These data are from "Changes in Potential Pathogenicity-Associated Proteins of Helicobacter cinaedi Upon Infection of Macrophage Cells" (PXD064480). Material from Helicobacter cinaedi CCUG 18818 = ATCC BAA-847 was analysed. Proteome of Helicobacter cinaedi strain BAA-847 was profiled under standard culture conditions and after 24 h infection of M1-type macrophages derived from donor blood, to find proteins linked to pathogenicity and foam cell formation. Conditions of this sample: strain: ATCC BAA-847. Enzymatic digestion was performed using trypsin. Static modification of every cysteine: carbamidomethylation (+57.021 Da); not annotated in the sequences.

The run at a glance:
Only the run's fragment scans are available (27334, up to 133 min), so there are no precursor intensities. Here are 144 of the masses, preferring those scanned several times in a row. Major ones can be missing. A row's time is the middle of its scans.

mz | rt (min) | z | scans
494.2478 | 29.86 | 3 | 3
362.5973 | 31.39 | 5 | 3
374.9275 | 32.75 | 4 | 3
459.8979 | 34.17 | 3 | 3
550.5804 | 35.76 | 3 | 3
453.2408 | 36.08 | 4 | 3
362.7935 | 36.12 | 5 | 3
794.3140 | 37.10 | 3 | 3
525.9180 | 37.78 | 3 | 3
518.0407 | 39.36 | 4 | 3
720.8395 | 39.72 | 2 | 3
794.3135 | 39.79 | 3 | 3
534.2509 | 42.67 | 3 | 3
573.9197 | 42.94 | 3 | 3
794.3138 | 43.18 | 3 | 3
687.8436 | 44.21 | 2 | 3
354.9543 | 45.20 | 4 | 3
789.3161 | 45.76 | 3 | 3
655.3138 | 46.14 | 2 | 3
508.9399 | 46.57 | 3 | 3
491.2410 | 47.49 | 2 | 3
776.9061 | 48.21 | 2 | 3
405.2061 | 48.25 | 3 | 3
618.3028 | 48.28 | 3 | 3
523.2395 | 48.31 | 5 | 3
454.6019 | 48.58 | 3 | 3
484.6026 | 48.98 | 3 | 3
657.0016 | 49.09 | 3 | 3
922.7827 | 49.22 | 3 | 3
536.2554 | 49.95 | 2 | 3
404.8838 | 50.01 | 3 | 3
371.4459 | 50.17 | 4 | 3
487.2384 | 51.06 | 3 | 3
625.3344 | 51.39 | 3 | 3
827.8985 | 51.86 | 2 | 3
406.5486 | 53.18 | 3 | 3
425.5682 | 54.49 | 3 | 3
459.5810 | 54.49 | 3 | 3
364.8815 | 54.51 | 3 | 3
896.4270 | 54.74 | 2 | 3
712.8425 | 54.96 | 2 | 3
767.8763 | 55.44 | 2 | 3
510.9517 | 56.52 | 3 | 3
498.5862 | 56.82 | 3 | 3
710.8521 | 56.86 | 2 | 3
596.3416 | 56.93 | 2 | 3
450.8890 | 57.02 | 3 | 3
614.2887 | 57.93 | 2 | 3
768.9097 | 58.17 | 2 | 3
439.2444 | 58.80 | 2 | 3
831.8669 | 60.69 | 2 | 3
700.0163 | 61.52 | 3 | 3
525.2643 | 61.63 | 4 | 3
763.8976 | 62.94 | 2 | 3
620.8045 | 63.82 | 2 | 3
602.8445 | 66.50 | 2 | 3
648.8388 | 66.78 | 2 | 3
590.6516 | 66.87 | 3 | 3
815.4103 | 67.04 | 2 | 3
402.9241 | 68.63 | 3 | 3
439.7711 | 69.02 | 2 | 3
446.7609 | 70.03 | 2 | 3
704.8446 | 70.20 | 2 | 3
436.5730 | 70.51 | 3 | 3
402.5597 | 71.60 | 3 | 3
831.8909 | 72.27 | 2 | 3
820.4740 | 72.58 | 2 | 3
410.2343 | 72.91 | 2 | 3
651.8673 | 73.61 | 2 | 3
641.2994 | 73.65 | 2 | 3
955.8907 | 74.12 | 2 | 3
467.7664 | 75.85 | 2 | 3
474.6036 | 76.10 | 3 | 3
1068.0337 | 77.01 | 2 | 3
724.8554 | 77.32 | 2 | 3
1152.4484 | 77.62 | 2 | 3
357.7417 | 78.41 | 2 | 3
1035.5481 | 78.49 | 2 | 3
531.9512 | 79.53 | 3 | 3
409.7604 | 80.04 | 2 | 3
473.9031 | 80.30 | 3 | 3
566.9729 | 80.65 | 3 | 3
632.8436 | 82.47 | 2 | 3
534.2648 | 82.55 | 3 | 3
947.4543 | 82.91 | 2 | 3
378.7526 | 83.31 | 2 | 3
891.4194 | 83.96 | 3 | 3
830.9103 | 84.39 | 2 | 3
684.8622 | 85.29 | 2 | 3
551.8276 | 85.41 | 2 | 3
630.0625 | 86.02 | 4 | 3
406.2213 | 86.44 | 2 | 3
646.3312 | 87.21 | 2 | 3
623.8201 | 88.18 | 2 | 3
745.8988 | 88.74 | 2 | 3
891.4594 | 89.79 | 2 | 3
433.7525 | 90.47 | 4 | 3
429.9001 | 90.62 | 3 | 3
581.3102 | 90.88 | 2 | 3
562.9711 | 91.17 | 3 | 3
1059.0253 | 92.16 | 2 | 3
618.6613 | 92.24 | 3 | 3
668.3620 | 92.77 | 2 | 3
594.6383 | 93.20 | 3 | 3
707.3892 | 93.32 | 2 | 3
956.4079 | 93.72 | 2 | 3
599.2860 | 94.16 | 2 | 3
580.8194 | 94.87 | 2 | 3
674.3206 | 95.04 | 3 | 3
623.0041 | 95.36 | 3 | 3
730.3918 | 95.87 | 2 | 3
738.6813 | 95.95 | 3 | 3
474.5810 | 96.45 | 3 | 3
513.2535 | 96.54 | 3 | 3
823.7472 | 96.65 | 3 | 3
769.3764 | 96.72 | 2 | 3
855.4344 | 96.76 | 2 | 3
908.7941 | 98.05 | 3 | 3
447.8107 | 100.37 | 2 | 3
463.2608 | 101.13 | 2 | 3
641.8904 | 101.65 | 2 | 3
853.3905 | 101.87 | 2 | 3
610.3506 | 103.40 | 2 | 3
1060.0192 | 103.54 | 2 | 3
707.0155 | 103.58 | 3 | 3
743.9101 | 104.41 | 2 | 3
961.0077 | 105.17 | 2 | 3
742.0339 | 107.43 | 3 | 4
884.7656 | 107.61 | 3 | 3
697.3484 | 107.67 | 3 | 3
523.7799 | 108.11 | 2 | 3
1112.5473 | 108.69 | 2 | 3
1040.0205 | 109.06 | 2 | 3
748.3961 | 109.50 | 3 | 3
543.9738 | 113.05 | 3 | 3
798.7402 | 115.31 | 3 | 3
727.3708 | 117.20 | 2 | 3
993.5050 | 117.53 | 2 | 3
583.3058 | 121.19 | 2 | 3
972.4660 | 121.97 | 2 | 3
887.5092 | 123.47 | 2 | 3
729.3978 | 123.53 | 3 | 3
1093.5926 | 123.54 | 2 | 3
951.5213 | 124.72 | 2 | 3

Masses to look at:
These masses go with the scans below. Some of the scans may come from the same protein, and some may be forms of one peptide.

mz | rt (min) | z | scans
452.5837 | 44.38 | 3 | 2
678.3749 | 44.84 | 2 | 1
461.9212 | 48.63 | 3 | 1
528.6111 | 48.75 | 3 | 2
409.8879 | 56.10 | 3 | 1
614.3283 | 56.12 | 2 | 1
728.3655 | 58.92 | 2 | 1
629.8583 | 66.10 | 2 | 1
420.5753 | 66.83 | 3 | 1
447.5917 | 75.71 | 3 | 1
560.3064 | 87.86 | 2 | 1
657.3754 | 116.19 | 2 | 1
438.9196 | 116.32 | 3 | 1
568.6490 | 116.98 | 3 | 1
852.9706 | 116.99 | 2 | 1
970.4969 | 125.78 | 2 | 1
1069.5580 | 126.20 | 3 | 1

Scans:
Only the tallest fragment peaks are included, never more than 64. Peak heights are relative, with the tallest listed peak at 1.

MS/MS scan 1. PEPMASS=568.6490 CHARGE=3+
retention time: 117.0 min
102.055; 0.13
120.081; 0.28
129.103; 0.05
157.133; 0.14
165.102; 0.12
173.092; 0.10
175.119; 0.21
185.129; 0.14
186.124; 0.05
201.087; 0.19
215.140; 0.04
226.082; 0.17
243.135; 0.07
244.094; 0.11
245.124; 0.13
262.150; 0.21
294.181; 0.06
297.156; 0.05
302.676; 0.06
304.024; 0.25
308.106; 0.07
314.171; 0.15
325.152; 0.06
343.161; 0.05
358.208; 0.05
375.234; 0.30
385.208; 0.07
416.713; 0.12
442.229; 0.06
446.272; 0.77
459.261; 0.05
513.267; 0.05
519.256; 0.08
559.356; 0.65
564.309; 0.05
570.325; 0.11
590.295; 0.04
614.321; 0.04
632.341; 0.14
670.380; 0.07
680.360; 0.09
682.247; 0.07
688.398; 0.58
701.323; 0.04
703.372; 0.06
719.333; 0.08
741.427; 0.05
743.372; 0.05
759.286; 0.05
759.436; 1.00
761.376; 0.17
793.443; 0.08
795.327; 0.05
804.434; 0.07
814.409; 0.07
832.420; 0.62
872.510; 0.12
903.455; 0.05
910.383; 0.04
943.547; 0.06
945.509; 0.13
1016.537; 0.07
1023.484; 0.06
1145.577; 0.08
Proposed peptide: FDKGAIEAIAELAISR - 99%
Protein: ATP-dependent Clp protease ATP-binding subunit ClpX (clpX, A0AAI8ML48)
Fragment annotation:
175.12,y1
262.15,y2
375.23,y3
446.27,y4
559.36,y5
688.40,y6
759.44,y7
872.51,y8
943.55,y9
519.26,b5
632.34,b6
761.38,b7
832.42,b8
416.71,b8(2+)
945.51,b9
1016.54,b10
1145.58,b11
245.12,y2-NH3
358.21,y3-NH3
670.38,y6-H2O
741.43,y7-H2O
743.37,b7-H2O
814.41,b8-H2O
157.13,AI-CO internal
173.09,EA-CO internal
185.13,AI internal
186.12,KG internal
201.09,EA internal
215.14,IE-CO internal
243.14,IE internal
314.17,AIE internal
385.21,AIEA internal
102.06,immonium E
120.08,immonium F

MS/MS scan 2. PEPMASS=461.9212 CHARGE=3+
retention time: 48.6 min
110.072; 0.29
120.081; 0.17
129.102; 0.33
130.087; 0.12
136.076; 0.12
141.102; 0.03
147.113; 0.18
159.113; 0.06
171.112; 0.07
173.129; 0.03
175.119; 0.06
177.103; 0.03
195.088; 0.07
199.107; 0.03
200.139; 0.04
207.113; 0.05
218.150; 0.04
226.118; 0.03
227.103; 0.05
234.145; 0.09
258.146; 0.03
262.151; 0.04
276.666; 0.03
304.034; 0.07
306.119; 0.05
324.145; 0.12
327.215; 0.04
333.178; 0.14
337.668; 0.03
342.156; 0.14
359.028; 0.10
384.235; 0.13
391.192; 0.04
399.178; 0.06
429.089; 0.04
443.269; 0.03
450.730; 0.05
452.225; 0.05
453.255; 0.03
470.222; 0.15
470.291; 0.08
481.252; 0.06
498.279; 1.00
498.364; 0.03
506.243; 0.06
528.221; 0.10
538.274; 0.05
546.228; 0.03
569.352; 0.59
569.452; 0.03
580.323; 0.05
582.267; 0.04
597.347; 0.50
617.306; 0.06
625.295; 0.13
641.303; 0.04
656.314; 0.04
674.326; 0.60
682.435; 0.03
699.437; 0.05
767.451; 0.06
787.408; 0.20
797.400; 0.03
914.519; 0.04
Proposed peptide: RLGGNVLGFHGEK - 99%
Protein: ATP-dependent Clp protease ATP-binding subunit ClpX (clpX, A0AAI8ML48)
Fragment annotation:
147.11,y1
333.18,y3
617.31,y5
674.33,y6
337.67,y6(2+)
787.41,y7
327.22,b3
384.24,b4
498.28,b5
597.35,b6
767.45,b8
914.52,b9
129.10,y1-H2O
130.09,y1-NH3
258.15,y2-H2O
452.23,y4-H2O
656.31,y6-H2O
481.25,b5-NH3
580.32,b6-NH3
569.35,a6
171.11,LG internal
195.09,HG internal
342.16,GFH internal
399.18,GFHG internal
110.07,immonium H
120.08,immonium F

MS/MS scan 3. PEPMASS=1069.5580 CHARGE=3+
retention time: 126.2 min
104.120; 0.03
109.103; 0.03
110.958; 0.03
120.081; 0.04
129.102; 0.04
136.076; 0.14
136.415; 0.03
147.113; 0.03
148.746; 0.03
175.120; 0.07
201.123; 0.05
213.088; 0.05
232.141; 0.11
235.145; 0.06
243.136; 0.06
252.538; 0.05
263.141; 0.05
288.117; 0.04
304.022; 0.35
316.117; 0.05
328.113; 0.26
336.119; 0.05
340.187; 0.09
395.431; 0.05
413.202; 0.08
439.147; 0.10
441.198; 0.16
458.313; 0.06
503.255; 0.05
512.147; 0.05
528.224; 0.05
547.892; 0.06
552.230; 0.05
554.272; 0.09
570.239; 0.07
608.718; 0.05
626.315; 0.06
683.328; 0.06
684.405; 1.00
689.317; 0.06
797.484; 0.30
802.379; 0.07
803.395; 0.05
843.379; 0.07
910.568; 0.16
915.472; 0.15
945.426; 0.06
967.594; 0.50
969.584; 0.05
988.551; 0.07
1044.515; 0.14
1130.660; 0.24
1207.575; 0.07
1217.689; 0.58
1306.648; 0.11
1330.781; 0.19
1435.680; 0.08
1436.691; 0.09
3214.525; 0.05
Proposed peptide: GKSEESALLEYVEPDDLISYGLIPELIGR isolated at M+1 - 99%
Protein: ATP-dependent Clp protease ATP-binding subunit ClpX (clpX, A0AAI8ML48)
Fragment annotation:
175.12,y1
232.14,y2
458.31,y4
684.41,y6
797.48,y7
910.57,y8
967.59,y9
1130.66,y10
1217.69,y11
1330.78,y12
689.32,b7
802.38,b8
915.47,b9
1044.52,b10
1207.58,b11
1306.65,b12
1435.68,b13
201.12,IS internal
213.09,PD internal
235.15,YV-CO internal
243.14,LE internal
263.14,YV internal
288.12,ESA internal
328.11,PDD internal
340.19,IPE internal
441.20,VEPD internal
136.08,immonium Y
1436.69,b13 13C

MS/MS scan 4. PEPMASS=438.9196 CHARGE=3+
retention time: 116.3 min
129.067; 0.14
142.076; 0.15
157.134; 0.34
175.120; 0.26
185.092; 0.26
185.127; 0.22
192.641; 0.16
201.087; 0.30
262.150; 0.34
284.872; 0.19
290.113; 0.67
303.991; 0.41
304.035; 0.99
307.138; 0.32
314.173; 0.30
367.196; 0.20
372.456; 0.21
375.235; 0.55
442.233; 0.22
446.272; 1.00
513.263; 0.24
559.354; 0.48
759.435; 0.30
Proposed peptide: GAIEAIAELAISR isolated at M+1 - 99%
Protein: ATP-dependent Clp protease ATP-binding subunit ClpX (clpX, A0AAI8ML48)
Fragment annotation:
175.12,y1
262.15,y2
375.24,y3
446.27,y4
559.35,y5
759.44,y7
129.07,b2
442.23,b5
314.17,AIE internal

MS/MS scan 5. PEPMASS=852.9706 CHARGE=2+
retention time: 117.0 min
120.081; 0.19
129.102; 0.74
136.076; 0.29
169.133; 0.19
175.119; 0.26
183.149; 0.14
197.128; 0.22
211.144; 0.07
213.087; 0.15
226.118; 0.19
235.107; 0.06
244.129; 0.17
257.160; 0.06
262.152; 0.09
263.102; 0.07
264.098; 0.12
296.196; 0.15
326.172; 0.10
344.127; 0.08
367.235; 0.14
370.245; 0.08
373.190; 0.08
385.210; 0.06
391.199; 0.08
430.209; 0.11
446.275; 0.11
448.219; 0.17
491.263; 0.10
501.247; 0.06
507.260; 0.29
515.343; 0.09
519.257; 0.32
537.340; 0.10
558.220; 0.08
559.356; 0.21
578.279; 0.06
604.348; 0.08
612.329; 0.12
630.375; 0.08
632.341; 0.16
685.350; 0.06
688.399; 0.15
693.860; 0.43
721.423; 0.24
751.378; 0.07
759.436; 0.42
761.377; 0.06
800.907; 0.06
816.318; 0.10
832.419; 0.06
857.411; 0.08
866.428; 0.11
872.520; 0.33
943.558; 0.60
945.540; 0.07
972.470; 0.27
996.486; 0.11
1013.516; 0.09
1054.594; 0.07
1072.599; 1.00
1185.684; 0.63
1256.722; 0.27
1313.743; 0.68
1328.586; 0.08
Proposed peptide: FDKGAIEAIAELAISR isolated at M+1 - 99%
Protein: ATP-dependent Clp protease ATP-binding subunit ClpX (clpX, A0AAI8ML48)
Fragment annotation:
175.12,y1
262.15,y2
446.28,y4
559.36,y5
688.40,y6
759.44,y7
872.52,y8
943.56,y9
1072.60,y10
1185.68,y11
1256.72,y12
1313.74,y13
721.42,y14(2+)
263.10,b2
391.20,b3
448.22,b4
519.26,b5
632.34,b6
761.38,b7
832.42,b8
1054.59,y10-H2O
373.19,b3-H2O
430.21,b4-H2O
501.25,b5-H2O
235.11,a2
491.26,a5
604.35,a6
244.13,DK internal
257.16,KGA internal
370.25,KGAI internal
385.21,AIEA internal
120.08,immonium F

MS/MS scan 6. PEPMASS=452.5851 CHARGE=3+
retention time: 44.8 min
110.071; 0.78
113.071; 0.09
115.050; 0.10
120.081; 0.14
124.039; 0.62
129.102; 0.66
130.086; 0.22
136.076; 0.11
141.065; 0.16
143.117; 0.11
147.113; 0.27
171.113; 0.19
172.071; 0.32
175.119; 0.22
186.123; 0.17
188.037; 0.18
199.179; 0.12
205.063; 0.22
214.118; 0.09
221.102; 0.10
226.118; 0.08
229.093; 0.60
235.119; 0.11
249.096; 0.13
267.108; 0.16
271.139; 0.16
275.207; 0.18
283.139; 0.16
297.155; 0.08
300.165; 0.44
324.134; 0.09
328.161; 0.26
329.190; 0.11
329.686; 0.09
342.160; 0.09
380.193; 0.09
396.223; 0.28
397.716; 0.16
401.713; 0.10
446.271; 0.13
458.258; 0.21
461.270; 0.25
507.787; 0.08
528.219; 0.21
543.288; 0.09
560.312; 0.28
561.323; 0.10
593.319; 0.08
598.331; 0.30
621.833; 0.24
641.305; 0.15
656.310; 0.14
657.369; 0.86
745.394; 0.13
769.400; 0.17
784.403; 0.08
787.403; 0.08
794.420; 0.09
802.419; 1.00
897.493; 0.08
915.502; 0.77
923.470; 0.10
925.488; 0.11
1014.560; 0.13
Proposed peptide: LGGNVLGFHGEKK - 99%
Protein: ATP-dependent Clp protease ATP-binding subunit ClpX (clpX, A0AAI8ML48)
Fragment annotation:
147.11,y1
275.21,y2
461.27,y4
598.33,y5
745.39,y6
802.42,y7
401.71,y7(2+)
915.50,y8
458.26,y8(2+)
1014.56,y9
507.79,y9(2+)
593.32,y11(2+)
621.83,y12(2+)
171.11,b2
129.10,y1-H2O
130.09,y1-NH3
784.40,y7-H2O
897.49,y8-H2O
143.12,a2
229.09,GGN internal
271.14,GNV internal
328.16,GGNV internal
110.07,immonium H
120.08,immonium F
Likely also present: GM(+15.99)IIEHPNSAIR (3+), giving y1 175.12, b2 205.06, y4 446.27, y5 560.31, y6 657.37, y7 794.42, y8 923.47

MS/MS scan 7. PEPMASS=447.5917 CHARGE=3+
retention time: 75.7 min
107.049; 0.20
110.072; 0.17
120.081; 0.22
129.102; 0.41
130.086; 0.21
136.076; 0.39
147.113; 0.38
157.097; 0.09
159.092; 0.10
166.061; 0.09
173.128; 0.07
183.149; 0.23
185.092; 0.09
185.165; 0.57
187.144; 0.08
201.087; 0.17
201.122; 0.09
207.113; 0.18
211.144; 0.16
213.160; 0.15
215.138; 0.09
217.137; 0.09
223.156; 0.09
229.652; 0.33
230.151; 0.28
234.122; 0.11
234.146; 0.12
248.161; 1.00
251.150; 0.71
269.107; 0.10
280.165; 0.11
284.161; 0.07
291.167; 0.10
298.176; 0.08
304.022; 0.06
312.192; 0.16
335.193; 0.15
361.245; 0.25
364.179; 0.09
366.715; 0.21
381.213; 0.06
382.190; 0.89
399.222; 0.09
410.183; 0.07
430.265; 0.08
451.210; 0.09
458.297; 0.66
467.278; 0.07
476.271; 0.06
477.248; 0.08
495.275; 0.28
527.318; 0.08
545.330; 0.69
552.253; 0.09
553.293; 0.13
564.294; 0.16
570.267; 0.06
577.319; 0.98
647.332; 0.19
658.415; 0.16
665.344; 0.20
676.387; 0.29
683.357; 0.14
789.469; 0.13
Proposed peptide: LHMISTLSPITK - 99%
Protein: ATP-dependent Clp protease ATP-binding subunit ClpX (clpX, A0AAI8ML48)
Fragment annotation:
147.11,y1
248.16,y2
361.25,y3
458.30,y4
229.65,y4(2+)
545.33,y5
658.42,y6
251.15,b2
382.19,b3
495.28,b4
683.36,b6
129.10,y1-H2O
130.09,y1-NH3
230.15,y2-H2O
527.32,y5-H2O
364.18,b3-H2O
564.29,b5-H2O
665.34,b6-H2O
223.16,a2
467.28,a4
157.10,SP-CO internal
173.13,IS-CO internal
183.15,PI-CO internal
185.09,SP internal
187.14,TL-CO internal
201.12,IS internal
211.14,PI internal
215.14,TL internal
269.11,HM internal
280.17,LSP-H2O internal
298.18,LSP internal
312.19,PIT internal
399.22,TLSP internal
110.07,immonium H

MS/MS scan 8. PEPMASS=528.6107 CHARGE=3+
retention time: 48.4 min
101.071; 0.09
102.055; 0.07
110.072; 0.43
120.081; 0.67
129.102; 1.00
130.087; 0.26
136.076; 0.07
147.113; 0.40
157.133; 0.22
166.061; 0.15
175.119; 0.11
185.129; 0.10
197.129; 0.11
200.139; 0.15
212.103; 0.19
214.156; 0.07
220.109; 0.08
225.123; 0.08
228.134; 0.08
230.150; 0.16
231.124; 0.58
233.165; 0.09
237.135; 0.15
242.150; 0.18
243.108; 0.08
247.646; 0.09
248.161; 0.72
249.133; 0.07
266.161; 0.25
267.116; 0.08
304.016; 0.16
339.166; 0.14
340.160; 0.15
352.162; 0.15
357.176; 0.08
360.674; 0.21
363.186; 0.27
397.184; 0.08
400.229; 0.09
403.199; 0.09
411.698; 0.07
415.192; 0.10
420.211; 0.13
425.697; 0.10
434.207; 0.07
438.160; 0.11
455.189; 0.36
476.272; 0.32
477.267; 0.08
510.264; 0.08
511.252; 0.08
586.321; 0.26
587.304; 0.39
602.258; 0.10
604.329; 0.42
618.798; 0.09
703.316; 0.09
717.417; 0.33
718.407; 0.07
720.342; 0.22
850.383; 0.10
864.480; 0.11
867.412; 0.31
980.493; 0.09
Proposed peptide: KHPNQDFIQIDTK - 99%
Protein: ATP-dependent Clp protease ATP-binding subunit ClpX (clpX, A0AAI8ML48)
Fragment annotation:
147.11,y1
248.16,y2
363.19,y3
476.27,y4
604.33,y5
717.42,y6
864.48,y7
266.16,b2
720.34,b6
360.67,b6(2+)
867.41,b7
434.21,b7(2+)
980.49,b8
129.10,y1-H2O
130.09,y1-NH3
230.15,y2-H2O
586.32,y5-H2O
249.13,b2-NH3
587.30,b5-H2O
703.32,b6-NH3
352.16,b6-NH3(2+)
850.38,b7-NH3
425.70,b7-NH3(2+)
212.10,PN internal
214.16,IQ-CO internal
242.15,IQ internal
243.11,NQ internal
340.16,PNQ internal
357.18,QID internal
455.19,PNQD internal
602.26,PNQDF internal
101.07,immonium Q
110.07,immonium H
120.08,immonium F

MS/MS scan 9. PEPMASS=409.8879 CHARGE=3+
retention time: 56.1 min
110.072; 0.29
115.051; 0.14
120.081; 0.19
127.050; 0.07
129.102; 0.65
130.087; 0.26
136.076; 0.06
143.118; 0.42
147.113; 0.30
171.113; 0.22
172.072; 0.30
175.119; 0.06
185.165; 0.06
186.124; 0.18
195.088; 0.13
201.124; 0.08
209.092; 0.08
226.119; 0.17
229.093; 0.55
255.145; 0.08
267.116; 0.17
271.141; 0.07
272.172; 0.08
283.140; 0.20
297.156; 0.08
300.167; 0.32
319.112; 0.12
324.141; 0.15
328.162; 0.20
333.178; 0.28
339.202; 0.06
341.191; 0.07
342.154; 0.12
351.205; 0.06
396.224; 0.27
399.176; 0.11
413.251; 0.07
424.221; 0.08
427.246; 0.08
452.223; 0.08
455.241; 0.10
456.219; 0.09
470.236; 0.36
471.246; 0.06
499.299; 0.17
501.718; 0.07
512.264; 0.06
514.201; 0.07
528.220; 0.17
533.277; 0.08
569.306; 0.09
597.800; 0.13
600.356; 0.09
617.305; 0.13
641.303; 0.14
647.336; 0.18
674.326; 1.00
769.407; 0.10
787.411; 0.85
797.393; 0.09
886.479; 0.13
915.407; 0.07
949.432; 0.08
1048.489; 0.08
Compared with scan 6, this peptide measures about 128.09 Da lighter. The peaks in common include that scan's b2 and y1. Shifted by that mass: that scan's y4 to 333.18 (y3 here), y5 to 470.24 (y4 here), y6 to 617.31 (y5 here), y7 to 674.33 (y6 here), y8 to 787.41 (y7 here).
Proposed peptide: LGGNVLGFHGEK - 99%
Protein: ATP-dependent Clp protease ATP-binding subunit ClpX (clpX, A0AAI8ML48)
Fragment annotation:
147.11,y1
333.18,y3
470.24,y4
617.31,y5
674.33,y6
787.41,y7
886.48,y8
171.11,b2
129.10,y1-H2O
130.09,y1-NH3
452.22,y4-H2O
769.41,y7-H2O
424.22,b5-NH3
143.12,a2
115.05,GG internal
172.07,GN internal
195.09,HG internal
229.09,GGN internal
271.14,GNV internal
328.16,GGNV internal
342.15,GFH internal
399.18,GFHG internal
455.24,LGFH internal
110.07,immonium H
120.08,immonium F

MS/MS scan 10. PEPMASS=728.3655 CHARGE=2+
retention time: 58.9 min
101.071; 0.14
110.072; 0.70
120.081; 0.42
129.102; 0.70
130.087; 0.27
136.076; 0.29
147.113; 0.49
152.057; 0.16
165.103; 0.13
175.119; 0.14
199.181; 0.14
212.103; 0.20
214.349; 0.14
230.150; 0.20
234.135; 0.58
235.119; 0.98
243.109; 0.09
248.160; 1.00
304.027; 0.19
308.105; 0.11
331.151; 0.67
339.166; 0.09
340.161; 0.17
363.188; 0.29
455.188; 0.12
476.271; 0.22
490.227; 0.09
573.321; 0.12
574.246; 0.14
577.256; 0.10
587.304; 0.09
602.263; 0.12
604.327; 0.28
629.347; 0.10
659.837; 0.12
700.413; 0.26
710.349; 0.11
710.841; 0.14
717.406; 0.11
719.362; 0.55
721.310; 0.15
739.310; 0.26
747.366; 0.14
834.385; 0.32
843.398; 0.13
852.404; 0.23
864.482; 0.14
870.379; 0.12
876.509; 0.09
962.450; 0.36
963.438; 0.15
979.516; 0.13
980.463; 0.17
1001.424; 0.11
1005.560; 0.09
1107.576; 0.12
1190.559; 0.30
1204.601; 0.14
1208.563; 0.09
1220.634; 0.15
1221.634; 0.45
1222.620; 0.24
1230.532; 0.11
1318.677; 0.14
Compared with scan 8, this peptide measures about 128.09 Da lighter. Recurring here: that scan's y1, y2, y3, y4, y5, y6 and y7. Moved by the same mass: scan 8's b7 to 739.31 (b6 here), b8 to 852.40 (b7 here).
Proposed peptide: HPNQDFIQIDTK - 99%
Protein: ATP-dependent Clp protease ATP-binding subunit ClpX (clpX, A0AAI8ML48)
Fragment annotation:
147.11,y1
248.16,y2
363.19,y3
476.27,y4
604.33,y5
717.41,y6
864.48,y7
979.52,y8
1107.58,y9
1221.63,y10
1318.68,y11
659.84,y11(2+)
235.12,b2
739.31,b6
852.40,b7
980.46,b8
1208.56,b10
129.10,y1-H2O
130.09,y1-NH3
230.15,y2-H2O
587.30,y5-NH3
1204.60,y10-NH3
331.15,b3-H2O
574.25,b5-H2O
721.31,b6-H2O
834.39,b7-H2O
962.45,b8-H2O
963.44,b8-NH3
1190.56,b10-H2O
719.36,precursor-H2O(2+)
212.10,PN internal
243.11,NQ internal
340.16,PNQ internal
455.19,PNQD internal
101.07,immonium Q
110.07,immonium H
120.08,immonium F

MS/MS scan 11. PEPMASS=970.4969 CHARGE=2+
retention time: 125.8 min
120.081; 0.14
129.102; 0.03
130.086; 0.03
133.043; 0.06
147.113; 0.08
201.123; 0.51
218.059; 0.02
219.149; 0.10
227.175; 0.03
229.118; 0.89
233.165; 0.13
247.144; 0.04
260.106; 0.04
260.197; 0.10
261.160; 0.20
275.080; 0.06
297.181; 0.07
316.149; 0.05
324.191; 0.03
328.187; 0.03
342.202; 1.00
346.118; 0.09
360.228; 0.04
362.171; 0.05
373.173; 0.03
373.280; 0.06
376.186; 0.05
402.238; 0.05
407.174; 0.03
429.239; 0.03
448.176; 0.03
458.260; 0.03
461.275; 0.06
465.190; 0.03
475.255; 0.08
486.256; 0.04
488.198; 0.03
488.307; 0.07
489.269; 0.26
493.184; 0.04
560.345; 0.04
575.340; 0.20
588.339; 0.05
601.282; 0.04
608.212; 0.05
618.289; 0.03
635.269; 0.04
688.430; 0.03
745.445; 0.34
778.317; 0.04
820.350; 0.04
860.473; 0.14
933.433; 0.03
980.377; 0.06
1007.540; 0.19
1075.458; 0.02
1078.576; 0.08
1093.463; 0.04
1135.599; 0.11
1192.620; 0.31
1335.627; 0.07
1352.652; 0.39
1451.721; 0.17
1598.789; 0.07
Proposed peptide: DILFVCGGAFDGLSDIIK - 99%
Protein: ATP-dependent Clp protease ATP-binding subunit ClpX (clpX, A0AAI8ML48)
Fragment annotation:
147.11,y1
260.20,y2
373.28,y3
488.31,y4
575.34,y5
688.43,y6
745.45,y7
860.47,y8
1007.54,y9
1078.58,y10
1135.60,y11
1192.62,y12
1352.65,y13
1451.72,y14
1598.79,y15
229.12,b2
342.20,b3
489.27,b4
588.34,b5
129.10,y1-H2O
130.09,y1-NH3
1335.63,y13-NH3
324.19,b3-H2O
201.12,a2
461.28,a4
560.35,a5
218.06,CG internal
219.15,FV-CO internal
227.18,IL internal
233.17,LF-CO internal
247.14,FV internal
260.11,VC internal
261.16,LF internal
275.08,CGG internal
316.15,LSD internal
346.12,CGGA internal
360.23,LFV internal
373.17,DGLS internal
407.17,FVC internal
120.08,immonium F
133.04,immonium C(cam)

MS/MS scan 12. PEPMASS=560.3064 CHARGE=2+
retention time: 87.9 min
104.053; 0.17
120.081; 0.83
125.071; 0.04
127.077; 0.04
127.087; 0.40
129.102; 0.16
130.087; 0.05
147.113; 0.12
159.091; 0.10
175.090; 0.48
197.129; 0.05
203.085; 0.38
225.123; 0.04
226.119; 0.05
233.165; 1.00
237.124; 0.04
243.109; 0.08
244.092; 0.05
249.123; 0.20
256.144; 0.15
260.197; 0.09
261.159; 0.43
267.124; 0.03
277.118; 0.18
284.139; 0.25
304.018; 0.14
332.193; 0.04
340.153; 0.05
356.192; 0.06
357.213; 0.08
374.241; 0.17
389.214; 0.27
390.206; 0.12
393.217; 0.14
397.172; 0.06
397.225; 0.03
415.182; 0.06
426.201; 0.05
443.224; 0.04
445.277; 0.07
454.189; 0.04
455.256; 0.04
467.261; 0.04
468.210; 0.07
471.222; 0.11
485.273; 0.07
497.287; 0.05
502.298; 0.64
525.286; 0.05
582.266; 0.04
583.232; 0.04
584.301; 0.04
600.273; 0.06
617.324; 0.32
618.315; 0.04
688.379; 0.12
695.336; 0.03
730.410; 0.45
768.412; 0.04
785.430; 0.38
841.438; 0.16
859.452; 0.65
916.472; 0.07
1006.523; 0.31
Proposed peptide: IFELDGANLK - 99%
Protein: ATP-dependent Clp protease ATP-binding subunit ClpX (clpX, A0AAI8ML48)
Fragment annotation:
147.11,y1
260.20,y2
374.24,y3
445.28,y4
502.30,y5
617.32,y6
730.41,y7
859.45,y8
1006.52,y9
261.16,b2
390.21,b3
618.32,b5
129.10,y1-H2O
130.09,y1-NH3
357.21,y3-NH3
841.44,y8-H2O
485.27,b4-H2O
233.17,a2
243.11,GAN internal
244.09,DGA internal
249.12,FE-CO internal
277.12,FE internal
356.19,GANL internal
415.18,ELDG internal
120.08,immonium F
Likely also present: AMMPWIGANK (2+), giving b2 203.09, y3 332.19, y4 389.21, y6 688.38, y7 785.43, y8 916.47

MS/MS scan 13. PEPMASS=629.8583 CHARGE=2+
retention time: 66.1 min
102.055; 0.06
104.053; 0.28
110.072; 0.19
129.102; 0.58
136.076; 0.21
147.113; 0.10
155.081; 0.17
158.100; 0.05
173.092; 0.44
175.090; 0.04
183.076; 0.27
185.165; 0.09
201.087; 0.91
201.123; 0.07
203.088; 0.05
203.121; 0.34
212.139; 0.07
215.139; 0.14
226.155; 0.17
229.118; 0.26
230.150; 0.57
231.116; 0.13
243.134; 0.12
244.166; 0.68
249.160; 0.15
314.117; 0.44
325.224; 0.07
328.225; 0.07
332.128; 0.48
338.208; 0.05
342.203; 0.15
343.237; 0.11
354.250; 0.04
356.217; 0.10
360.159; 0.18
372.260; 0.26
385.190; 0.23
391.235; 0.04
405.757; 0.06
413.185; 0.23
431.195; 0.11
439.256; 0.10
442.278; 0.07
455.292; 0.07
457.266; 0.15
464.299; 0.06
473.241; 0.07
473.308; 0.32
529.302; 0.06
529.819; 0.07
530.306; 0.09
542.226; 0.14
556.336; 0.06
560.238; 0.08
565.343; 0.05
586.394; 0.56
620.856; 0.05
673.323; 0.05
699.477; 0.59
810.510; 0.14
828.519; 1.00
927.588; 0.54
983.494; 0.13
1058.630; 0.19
Proposed peptide: EAMVEILTKPK - 99%
Protein: ATP-dependent Clp protease ATP-binding subunit ClpX (clpX, A0AAI8ML48)
Fragment annotation:
147.11,y1
244.17,y2
372.26,y3
473.31,y4
586.39,y5
699.48,y6
828.52,y7
927.59,y8
464.30,y8(2+)
1058.63,y9
529.82,y9(2+)
201.09,b2
332.13,b3
431.20,b4
560.24,b5
673.32,b6
129.10,y1-H2O
226.16,y2-H2O
354.25,y3-H2O
810.51,y7-H2O
405.76,y7-H2O(2+)
556.34,y10-H2O(2+)
183.08,b2-H2O
314.12,b3-H2O
413.19,b4-H2O
542.23,b5-H2O
102.06,a1
173.09,a2
620.86,precursor-H2O(2+)
201.12,VE-CO internal
203.12,MV-CO internal
212.14,TK-H2O internal
215.14,LT internal
229.12,VE internal
230.15,TK internal
231.12,MV internal
243.13,EI internal
325.22,LTK-H2O internal
328.23,ILT internal
338.21,EIL-H2O internal
342.20,VEI internal
343.24,LTK internal
356.22,EIL internal
360.16,MVE internal
457.27,EILT internal
473.24,MVEI internal
104.05,immonium M

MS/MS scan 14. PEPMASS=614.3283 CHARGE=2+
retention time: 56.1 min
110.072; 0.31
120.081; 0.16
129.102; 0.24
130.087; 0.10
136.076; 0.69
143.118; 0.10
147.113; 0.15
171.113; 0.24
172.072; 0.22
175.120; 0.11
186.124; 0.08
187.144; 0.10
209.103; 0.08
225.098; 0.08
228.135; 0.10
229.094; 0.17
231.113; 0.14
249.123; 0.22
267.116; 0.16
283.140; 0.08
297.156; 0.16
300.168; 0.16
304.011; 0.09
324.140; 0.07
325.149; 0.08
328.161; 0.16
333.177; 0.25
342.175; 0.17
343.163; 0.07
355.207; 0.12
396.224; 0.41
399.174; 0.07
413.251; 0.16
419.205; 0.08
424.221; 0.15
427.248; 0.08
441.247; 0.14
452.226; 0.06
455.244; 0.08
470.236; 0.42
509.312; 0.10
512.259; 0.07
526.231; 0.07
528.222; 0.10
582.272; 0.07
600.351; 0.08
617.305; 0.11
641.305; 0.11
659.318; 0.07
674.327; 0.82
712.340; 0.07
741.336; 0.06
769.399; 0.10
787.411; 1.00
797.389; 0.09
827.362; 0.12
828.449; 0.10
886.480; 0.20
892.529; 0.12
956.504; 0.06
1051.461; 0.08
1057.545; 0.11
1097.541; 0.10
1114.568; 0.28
Same neutral mass as scan 9, at another charge and at about the same time. The peaks in common include that scan's b2, y1, y3, y4, y5, y6, y7 and y8.
Proposed peptide: LGGNVLGFHGEK - 99%
Protein: ATP-dependent Clp protease ATP-binding subunit ClpX (clpX, A0AAI8ML48)
Fragment annotation:
147.11,y1
333.18,y3
470.24,y4
617.31,y5
674.33,y6
787.41,y7
886.48,y8
1057.55,y10
1114.57,y11
171.11,b2
228.14,b3
342.18,b4
441.25,b5
129.10,y1-H2O
130.09,y1-NH3
452.23,y4-H2O
769.40,y7-H2O
1097.54,y11-NH3
325.15,b4-NH3
424.22,b5-NH3
143.12,a2
413.25,a5
172.07,GN internal
229.09,GGN internal
328.16,GGNV internal
455.24,LGFH internal
110.07,immonium H
120.08,immonium F

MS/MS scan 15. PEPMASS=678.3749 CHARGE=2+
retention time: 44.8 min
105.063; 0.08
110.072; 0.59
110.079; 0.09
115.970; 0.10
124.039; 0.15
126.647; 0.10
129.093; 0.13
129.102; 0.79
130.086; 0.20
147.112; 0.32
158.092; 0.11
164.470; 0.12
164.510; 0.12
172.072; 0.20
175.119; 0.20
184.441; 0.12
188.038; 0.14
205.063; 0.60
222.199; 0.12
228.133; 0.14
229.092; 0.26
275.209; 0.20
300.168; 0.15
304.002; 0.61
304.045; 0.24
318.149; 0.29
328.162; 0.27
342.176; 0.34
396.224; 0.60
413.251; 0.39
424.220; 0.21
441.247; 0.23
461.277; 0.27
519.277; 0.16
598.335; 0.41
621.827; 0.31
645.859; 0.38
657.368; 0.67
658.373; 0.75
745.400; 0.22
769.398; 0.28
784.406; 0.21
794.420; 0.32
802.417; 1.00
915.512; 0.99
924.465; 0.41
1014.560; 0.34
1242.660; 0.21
The same neutral mass as scan 6, at another charge and at about the same time. Shared peaks include scan 6's y2, y4, y5, y6, y7, y8, y9 and y12(2+).
Proposed peptide: LGGNVLGFHGEKK - 99%
Protein: ATP-dependent Clp protease ATP-binding subunit ClpX (clpX, A0AAI8ML48)
Fragment annotation:
147.11,y1
275.21,y2
461.28,y4
598.34,y5
745.40,y6
802.42,y7
915.51,y8
1014.56,y9
1242.66,y12
621.83,y12(2+)
228.13,b3
342.18,b4
441.25,b5
129.10,y1-H2O
130.09,y1-NH3
784.41,y7-H2O
424.22,b5-NH3
413.25,a5
172.07,GN internal
229.09,GGN internal
328.16,GGNV internal
110.07,immonium H

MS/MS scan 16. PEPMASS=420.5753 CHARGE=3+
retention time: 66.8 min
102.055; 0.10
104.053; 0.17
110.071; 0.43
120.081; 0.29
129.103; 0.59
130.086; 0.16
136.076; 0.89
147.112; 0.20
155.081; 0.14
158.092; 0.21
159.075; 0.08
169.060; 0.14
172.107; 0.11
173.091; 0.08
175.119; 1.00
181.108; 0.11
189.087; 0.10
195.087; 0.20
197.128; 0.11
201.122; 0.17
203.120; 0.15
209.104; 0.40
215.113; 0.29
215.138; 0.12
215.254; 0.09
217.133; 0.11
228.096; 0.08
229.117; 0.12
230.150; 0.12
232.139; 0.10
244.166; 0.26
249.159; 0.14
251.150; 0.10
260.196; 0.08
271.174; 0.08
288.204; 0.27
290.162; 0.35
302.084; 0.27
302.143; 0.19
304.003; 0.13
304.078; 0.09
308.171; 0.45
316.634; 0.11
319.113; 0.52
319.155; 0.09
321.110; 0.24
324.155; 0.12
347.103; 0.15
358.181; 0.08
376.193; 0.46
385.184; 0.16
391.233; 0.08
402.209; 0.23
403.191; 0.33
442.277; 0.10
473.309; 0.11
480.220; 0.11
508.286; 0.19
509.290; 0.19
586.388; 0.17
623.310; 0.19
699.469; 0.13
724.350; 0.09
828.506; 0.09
Proposed peptide: EAMVEILTKPK isolated at M+1 - 80%
Protein: ATP-dependent Clp protease ATP-binding subunit ClpX (clpX, A0AAI8ML48), if the peptide is right
Fragment annotation:
147.11,y1
244.17,y2
473.31,y4
586.39,y5
699.47,y6
828.51,y7
508.29,b9(2+)
129.10,y1-H2O
130.09,y1-NH3
102.06,a1
173.09,a2
104.05,immonium M

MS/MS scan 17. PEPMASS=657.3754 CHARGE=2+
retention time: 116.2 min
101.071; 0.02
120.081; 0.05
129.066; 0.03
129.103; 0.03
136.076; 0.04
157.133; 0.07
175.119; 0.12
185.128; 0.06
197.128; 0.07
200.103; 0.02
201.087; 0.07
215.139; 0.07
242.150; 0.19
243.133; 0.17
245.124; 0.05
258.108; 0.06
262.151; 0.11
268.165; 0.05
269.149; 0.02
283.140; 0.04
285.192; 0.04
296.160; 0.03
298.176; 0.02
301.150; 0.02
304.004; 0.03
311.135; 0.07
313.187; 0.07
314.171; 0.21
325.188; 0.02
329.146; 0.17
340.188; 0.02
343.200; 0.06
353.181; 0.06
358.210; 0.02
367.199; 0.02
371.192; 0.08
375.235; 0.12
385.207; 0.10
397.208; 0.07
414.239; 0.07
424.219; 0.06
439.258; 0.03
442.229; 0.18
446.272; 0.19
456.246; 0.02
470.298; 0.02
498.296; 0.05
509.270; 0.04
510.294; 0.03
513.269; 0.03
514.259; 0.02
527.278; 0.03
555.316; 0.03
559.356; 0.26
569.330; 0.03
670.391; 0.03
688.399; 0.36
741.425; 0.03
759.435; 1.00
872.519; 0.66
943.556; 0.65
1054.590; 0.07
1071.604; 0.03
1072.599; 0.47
Compared with scan 1, the neutral mass is about 390.19 Da lighter. Shared peaks include that scan's y2, y3, y4, y5, y6, y7, y8 and y9. Moved by the same mass: that scan's b5 to 129.07 (b2 here), b6 to 242.15 (b3 here), b7 to 371.19 (b4 here), b8 to 442.23 (b5 here), b9 to 555.32 (b6 here).
Proposed peptide: GAIEAIAELAISR - 99%
Protein: ATP-dependent Clp protease ATP-binding subunit ClpX (clpX, A0AAI8ML48)
Fragment annotation:
175.12,y1
262.15,y2
375.24,y3
446.27,y4
559.36,y5
688.40,y6
759.44,y7
872.52,y8
943.56,y9
1072.60,y10
129.07,b2
242.15,b3
371.19,b4
442.23,b5
555.32,b6
245.12,y2-NH3
358.21,y3-NH3
670.39,y6-H2O
741.43,y7-H2O
1054.59,y10-H2O
353.18,b4-H2O
424.22,b5-H2O
101.07,a2
343.20,a4
157.13,AI-CO internal
185.13,AI internal
201.09,EA internal
215.14,IE-CO internal
243.13,IE internal
296.16,AIE-H2O internal
314.17,AIE internal
385.21,AIEA internal

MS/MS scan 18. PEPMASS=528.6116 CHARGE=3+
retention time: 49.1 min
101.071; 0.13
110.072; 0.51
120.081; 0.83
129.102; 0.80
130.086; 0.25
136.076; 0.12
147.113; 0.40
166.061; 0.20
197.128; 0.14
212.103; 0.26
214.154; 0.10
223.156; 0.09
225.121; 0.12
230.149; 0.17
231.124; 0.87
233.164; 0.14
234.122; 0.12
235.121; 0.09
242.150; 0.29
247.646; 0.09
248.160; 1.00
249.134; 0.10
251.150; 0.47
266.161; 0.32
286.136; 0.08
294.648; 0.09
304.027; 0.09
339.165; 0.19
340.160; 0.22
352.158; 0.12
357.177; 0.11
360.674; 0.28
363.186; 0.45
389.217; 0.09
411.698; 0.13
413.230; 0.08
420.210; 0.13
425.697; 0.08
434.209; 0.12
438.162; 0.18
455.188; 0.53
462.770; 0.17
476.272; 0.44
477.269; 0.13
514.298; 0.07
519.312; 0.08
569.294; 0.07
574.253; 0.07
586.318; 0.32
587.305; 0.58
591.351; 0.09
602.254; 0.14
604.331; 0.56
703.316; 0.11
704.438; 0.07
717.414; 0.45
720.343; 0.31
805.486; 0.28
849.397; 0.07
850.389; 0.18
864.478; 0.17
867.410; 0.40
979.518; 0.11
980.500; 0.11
The same precursor as scan 8. The peaks in common include that scan's b8, y1, y2, y3, y4, y5, y6 and y7.
Proposed peptide: KHPNQDFIQIDTK - 99%
Protein: ATP-dependent Clp protease ATP-binding subunit ClpX (clpX, A0AAI8ML48)
Fragment annotation:
147.11,y1
248.16,y2
363.19,y3
476.27,y4
604.33,y5
717.41,y6
864.48,y7
979.52,y8
266.16,b2
720.34,b6
360.67,b6(2+)
867.41,b7
434.21,b7(2+)
980.50,b8
129.10,y1-H2O
130.09,y1-NH3
230.15,y2-H2O
586.32,y5-H2O
249.13,b2-NH3
587.31,b5-H2O
294.65,b5-NH3(2+)
703.32,b6-NH3
352.16,b6-NH3(2+)
849.40,b7-H2O
850.39,b7-NH3
425.70,b7-NH3(2+)
212.10,PN internal
214.15,IQ-CO internal
235.12,HP internal
242.15,IQ internal
340.16,PNQ internal
357.18,QID internal
389.22,FIQ internal
455.19,PNQD internal
602.25,PNQDF internal
101.07,immonium Q
110.07,immonium H
120.08,immonium F

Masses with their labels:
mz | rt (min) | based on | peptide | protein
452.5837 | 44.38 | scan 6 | LGGNVLGFHGEKK | clpX
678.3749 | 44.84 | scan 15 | LGGNVLGFHGEKK | clpX
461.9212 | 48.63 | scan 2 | RLGGNVLGFHGEK | clpX
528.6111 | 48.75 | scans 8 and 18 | KHPNQDFIQIDTK | clpX
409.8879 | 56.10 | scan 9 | LGGNVLGFHGEK | clpX
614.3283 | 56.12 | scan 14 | LGGNVLGFHGEK | clpX
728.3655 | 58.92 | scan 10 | HPNQDFIQIDTK | clpX
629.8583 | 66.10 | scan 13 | EAMVEILTKPK | clpX
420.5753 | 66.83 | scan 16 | EAMVEILTKPK isolated at M+1 (uncertain) | clpX, if the peptide is right
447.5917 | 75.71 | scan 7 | LHMISTLSPITK | clpX
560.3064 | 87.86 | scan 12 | IFELDGANLK | clpX
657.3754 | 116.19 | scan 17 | GAIEAIAELAISR | clpX
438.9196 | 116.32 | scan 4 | GAIEAIAELAISR isolated at M+1 | clpX
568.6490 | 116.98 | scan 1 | FDKGAIEAIAELAISR | clpX
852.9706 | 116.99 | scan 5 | FDKGAIEAIAELAISR isolated at M+1 | clpX
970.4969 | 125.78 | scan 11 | DILFVCGGAFDGLSDIIK | clpX
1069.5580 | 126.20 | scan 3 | GKSEESALLEYVEPDDLISYGLIPELIGR isolated at M+1 | clpX

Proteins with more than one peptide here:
- Scans 1, 2, 3, 4, 5, 6, 7, 8, 9, 10, 11, 12, 13, 14, 15, 17 and 18: 12 peptides of ATP-dependent Clp protease ATP-binding subunit ClpX (clpX, A0AAI8ML48). These scans cover residues 239-269, 271-336 and 346-371 of its 427 residues. Scan 16 may belong here too.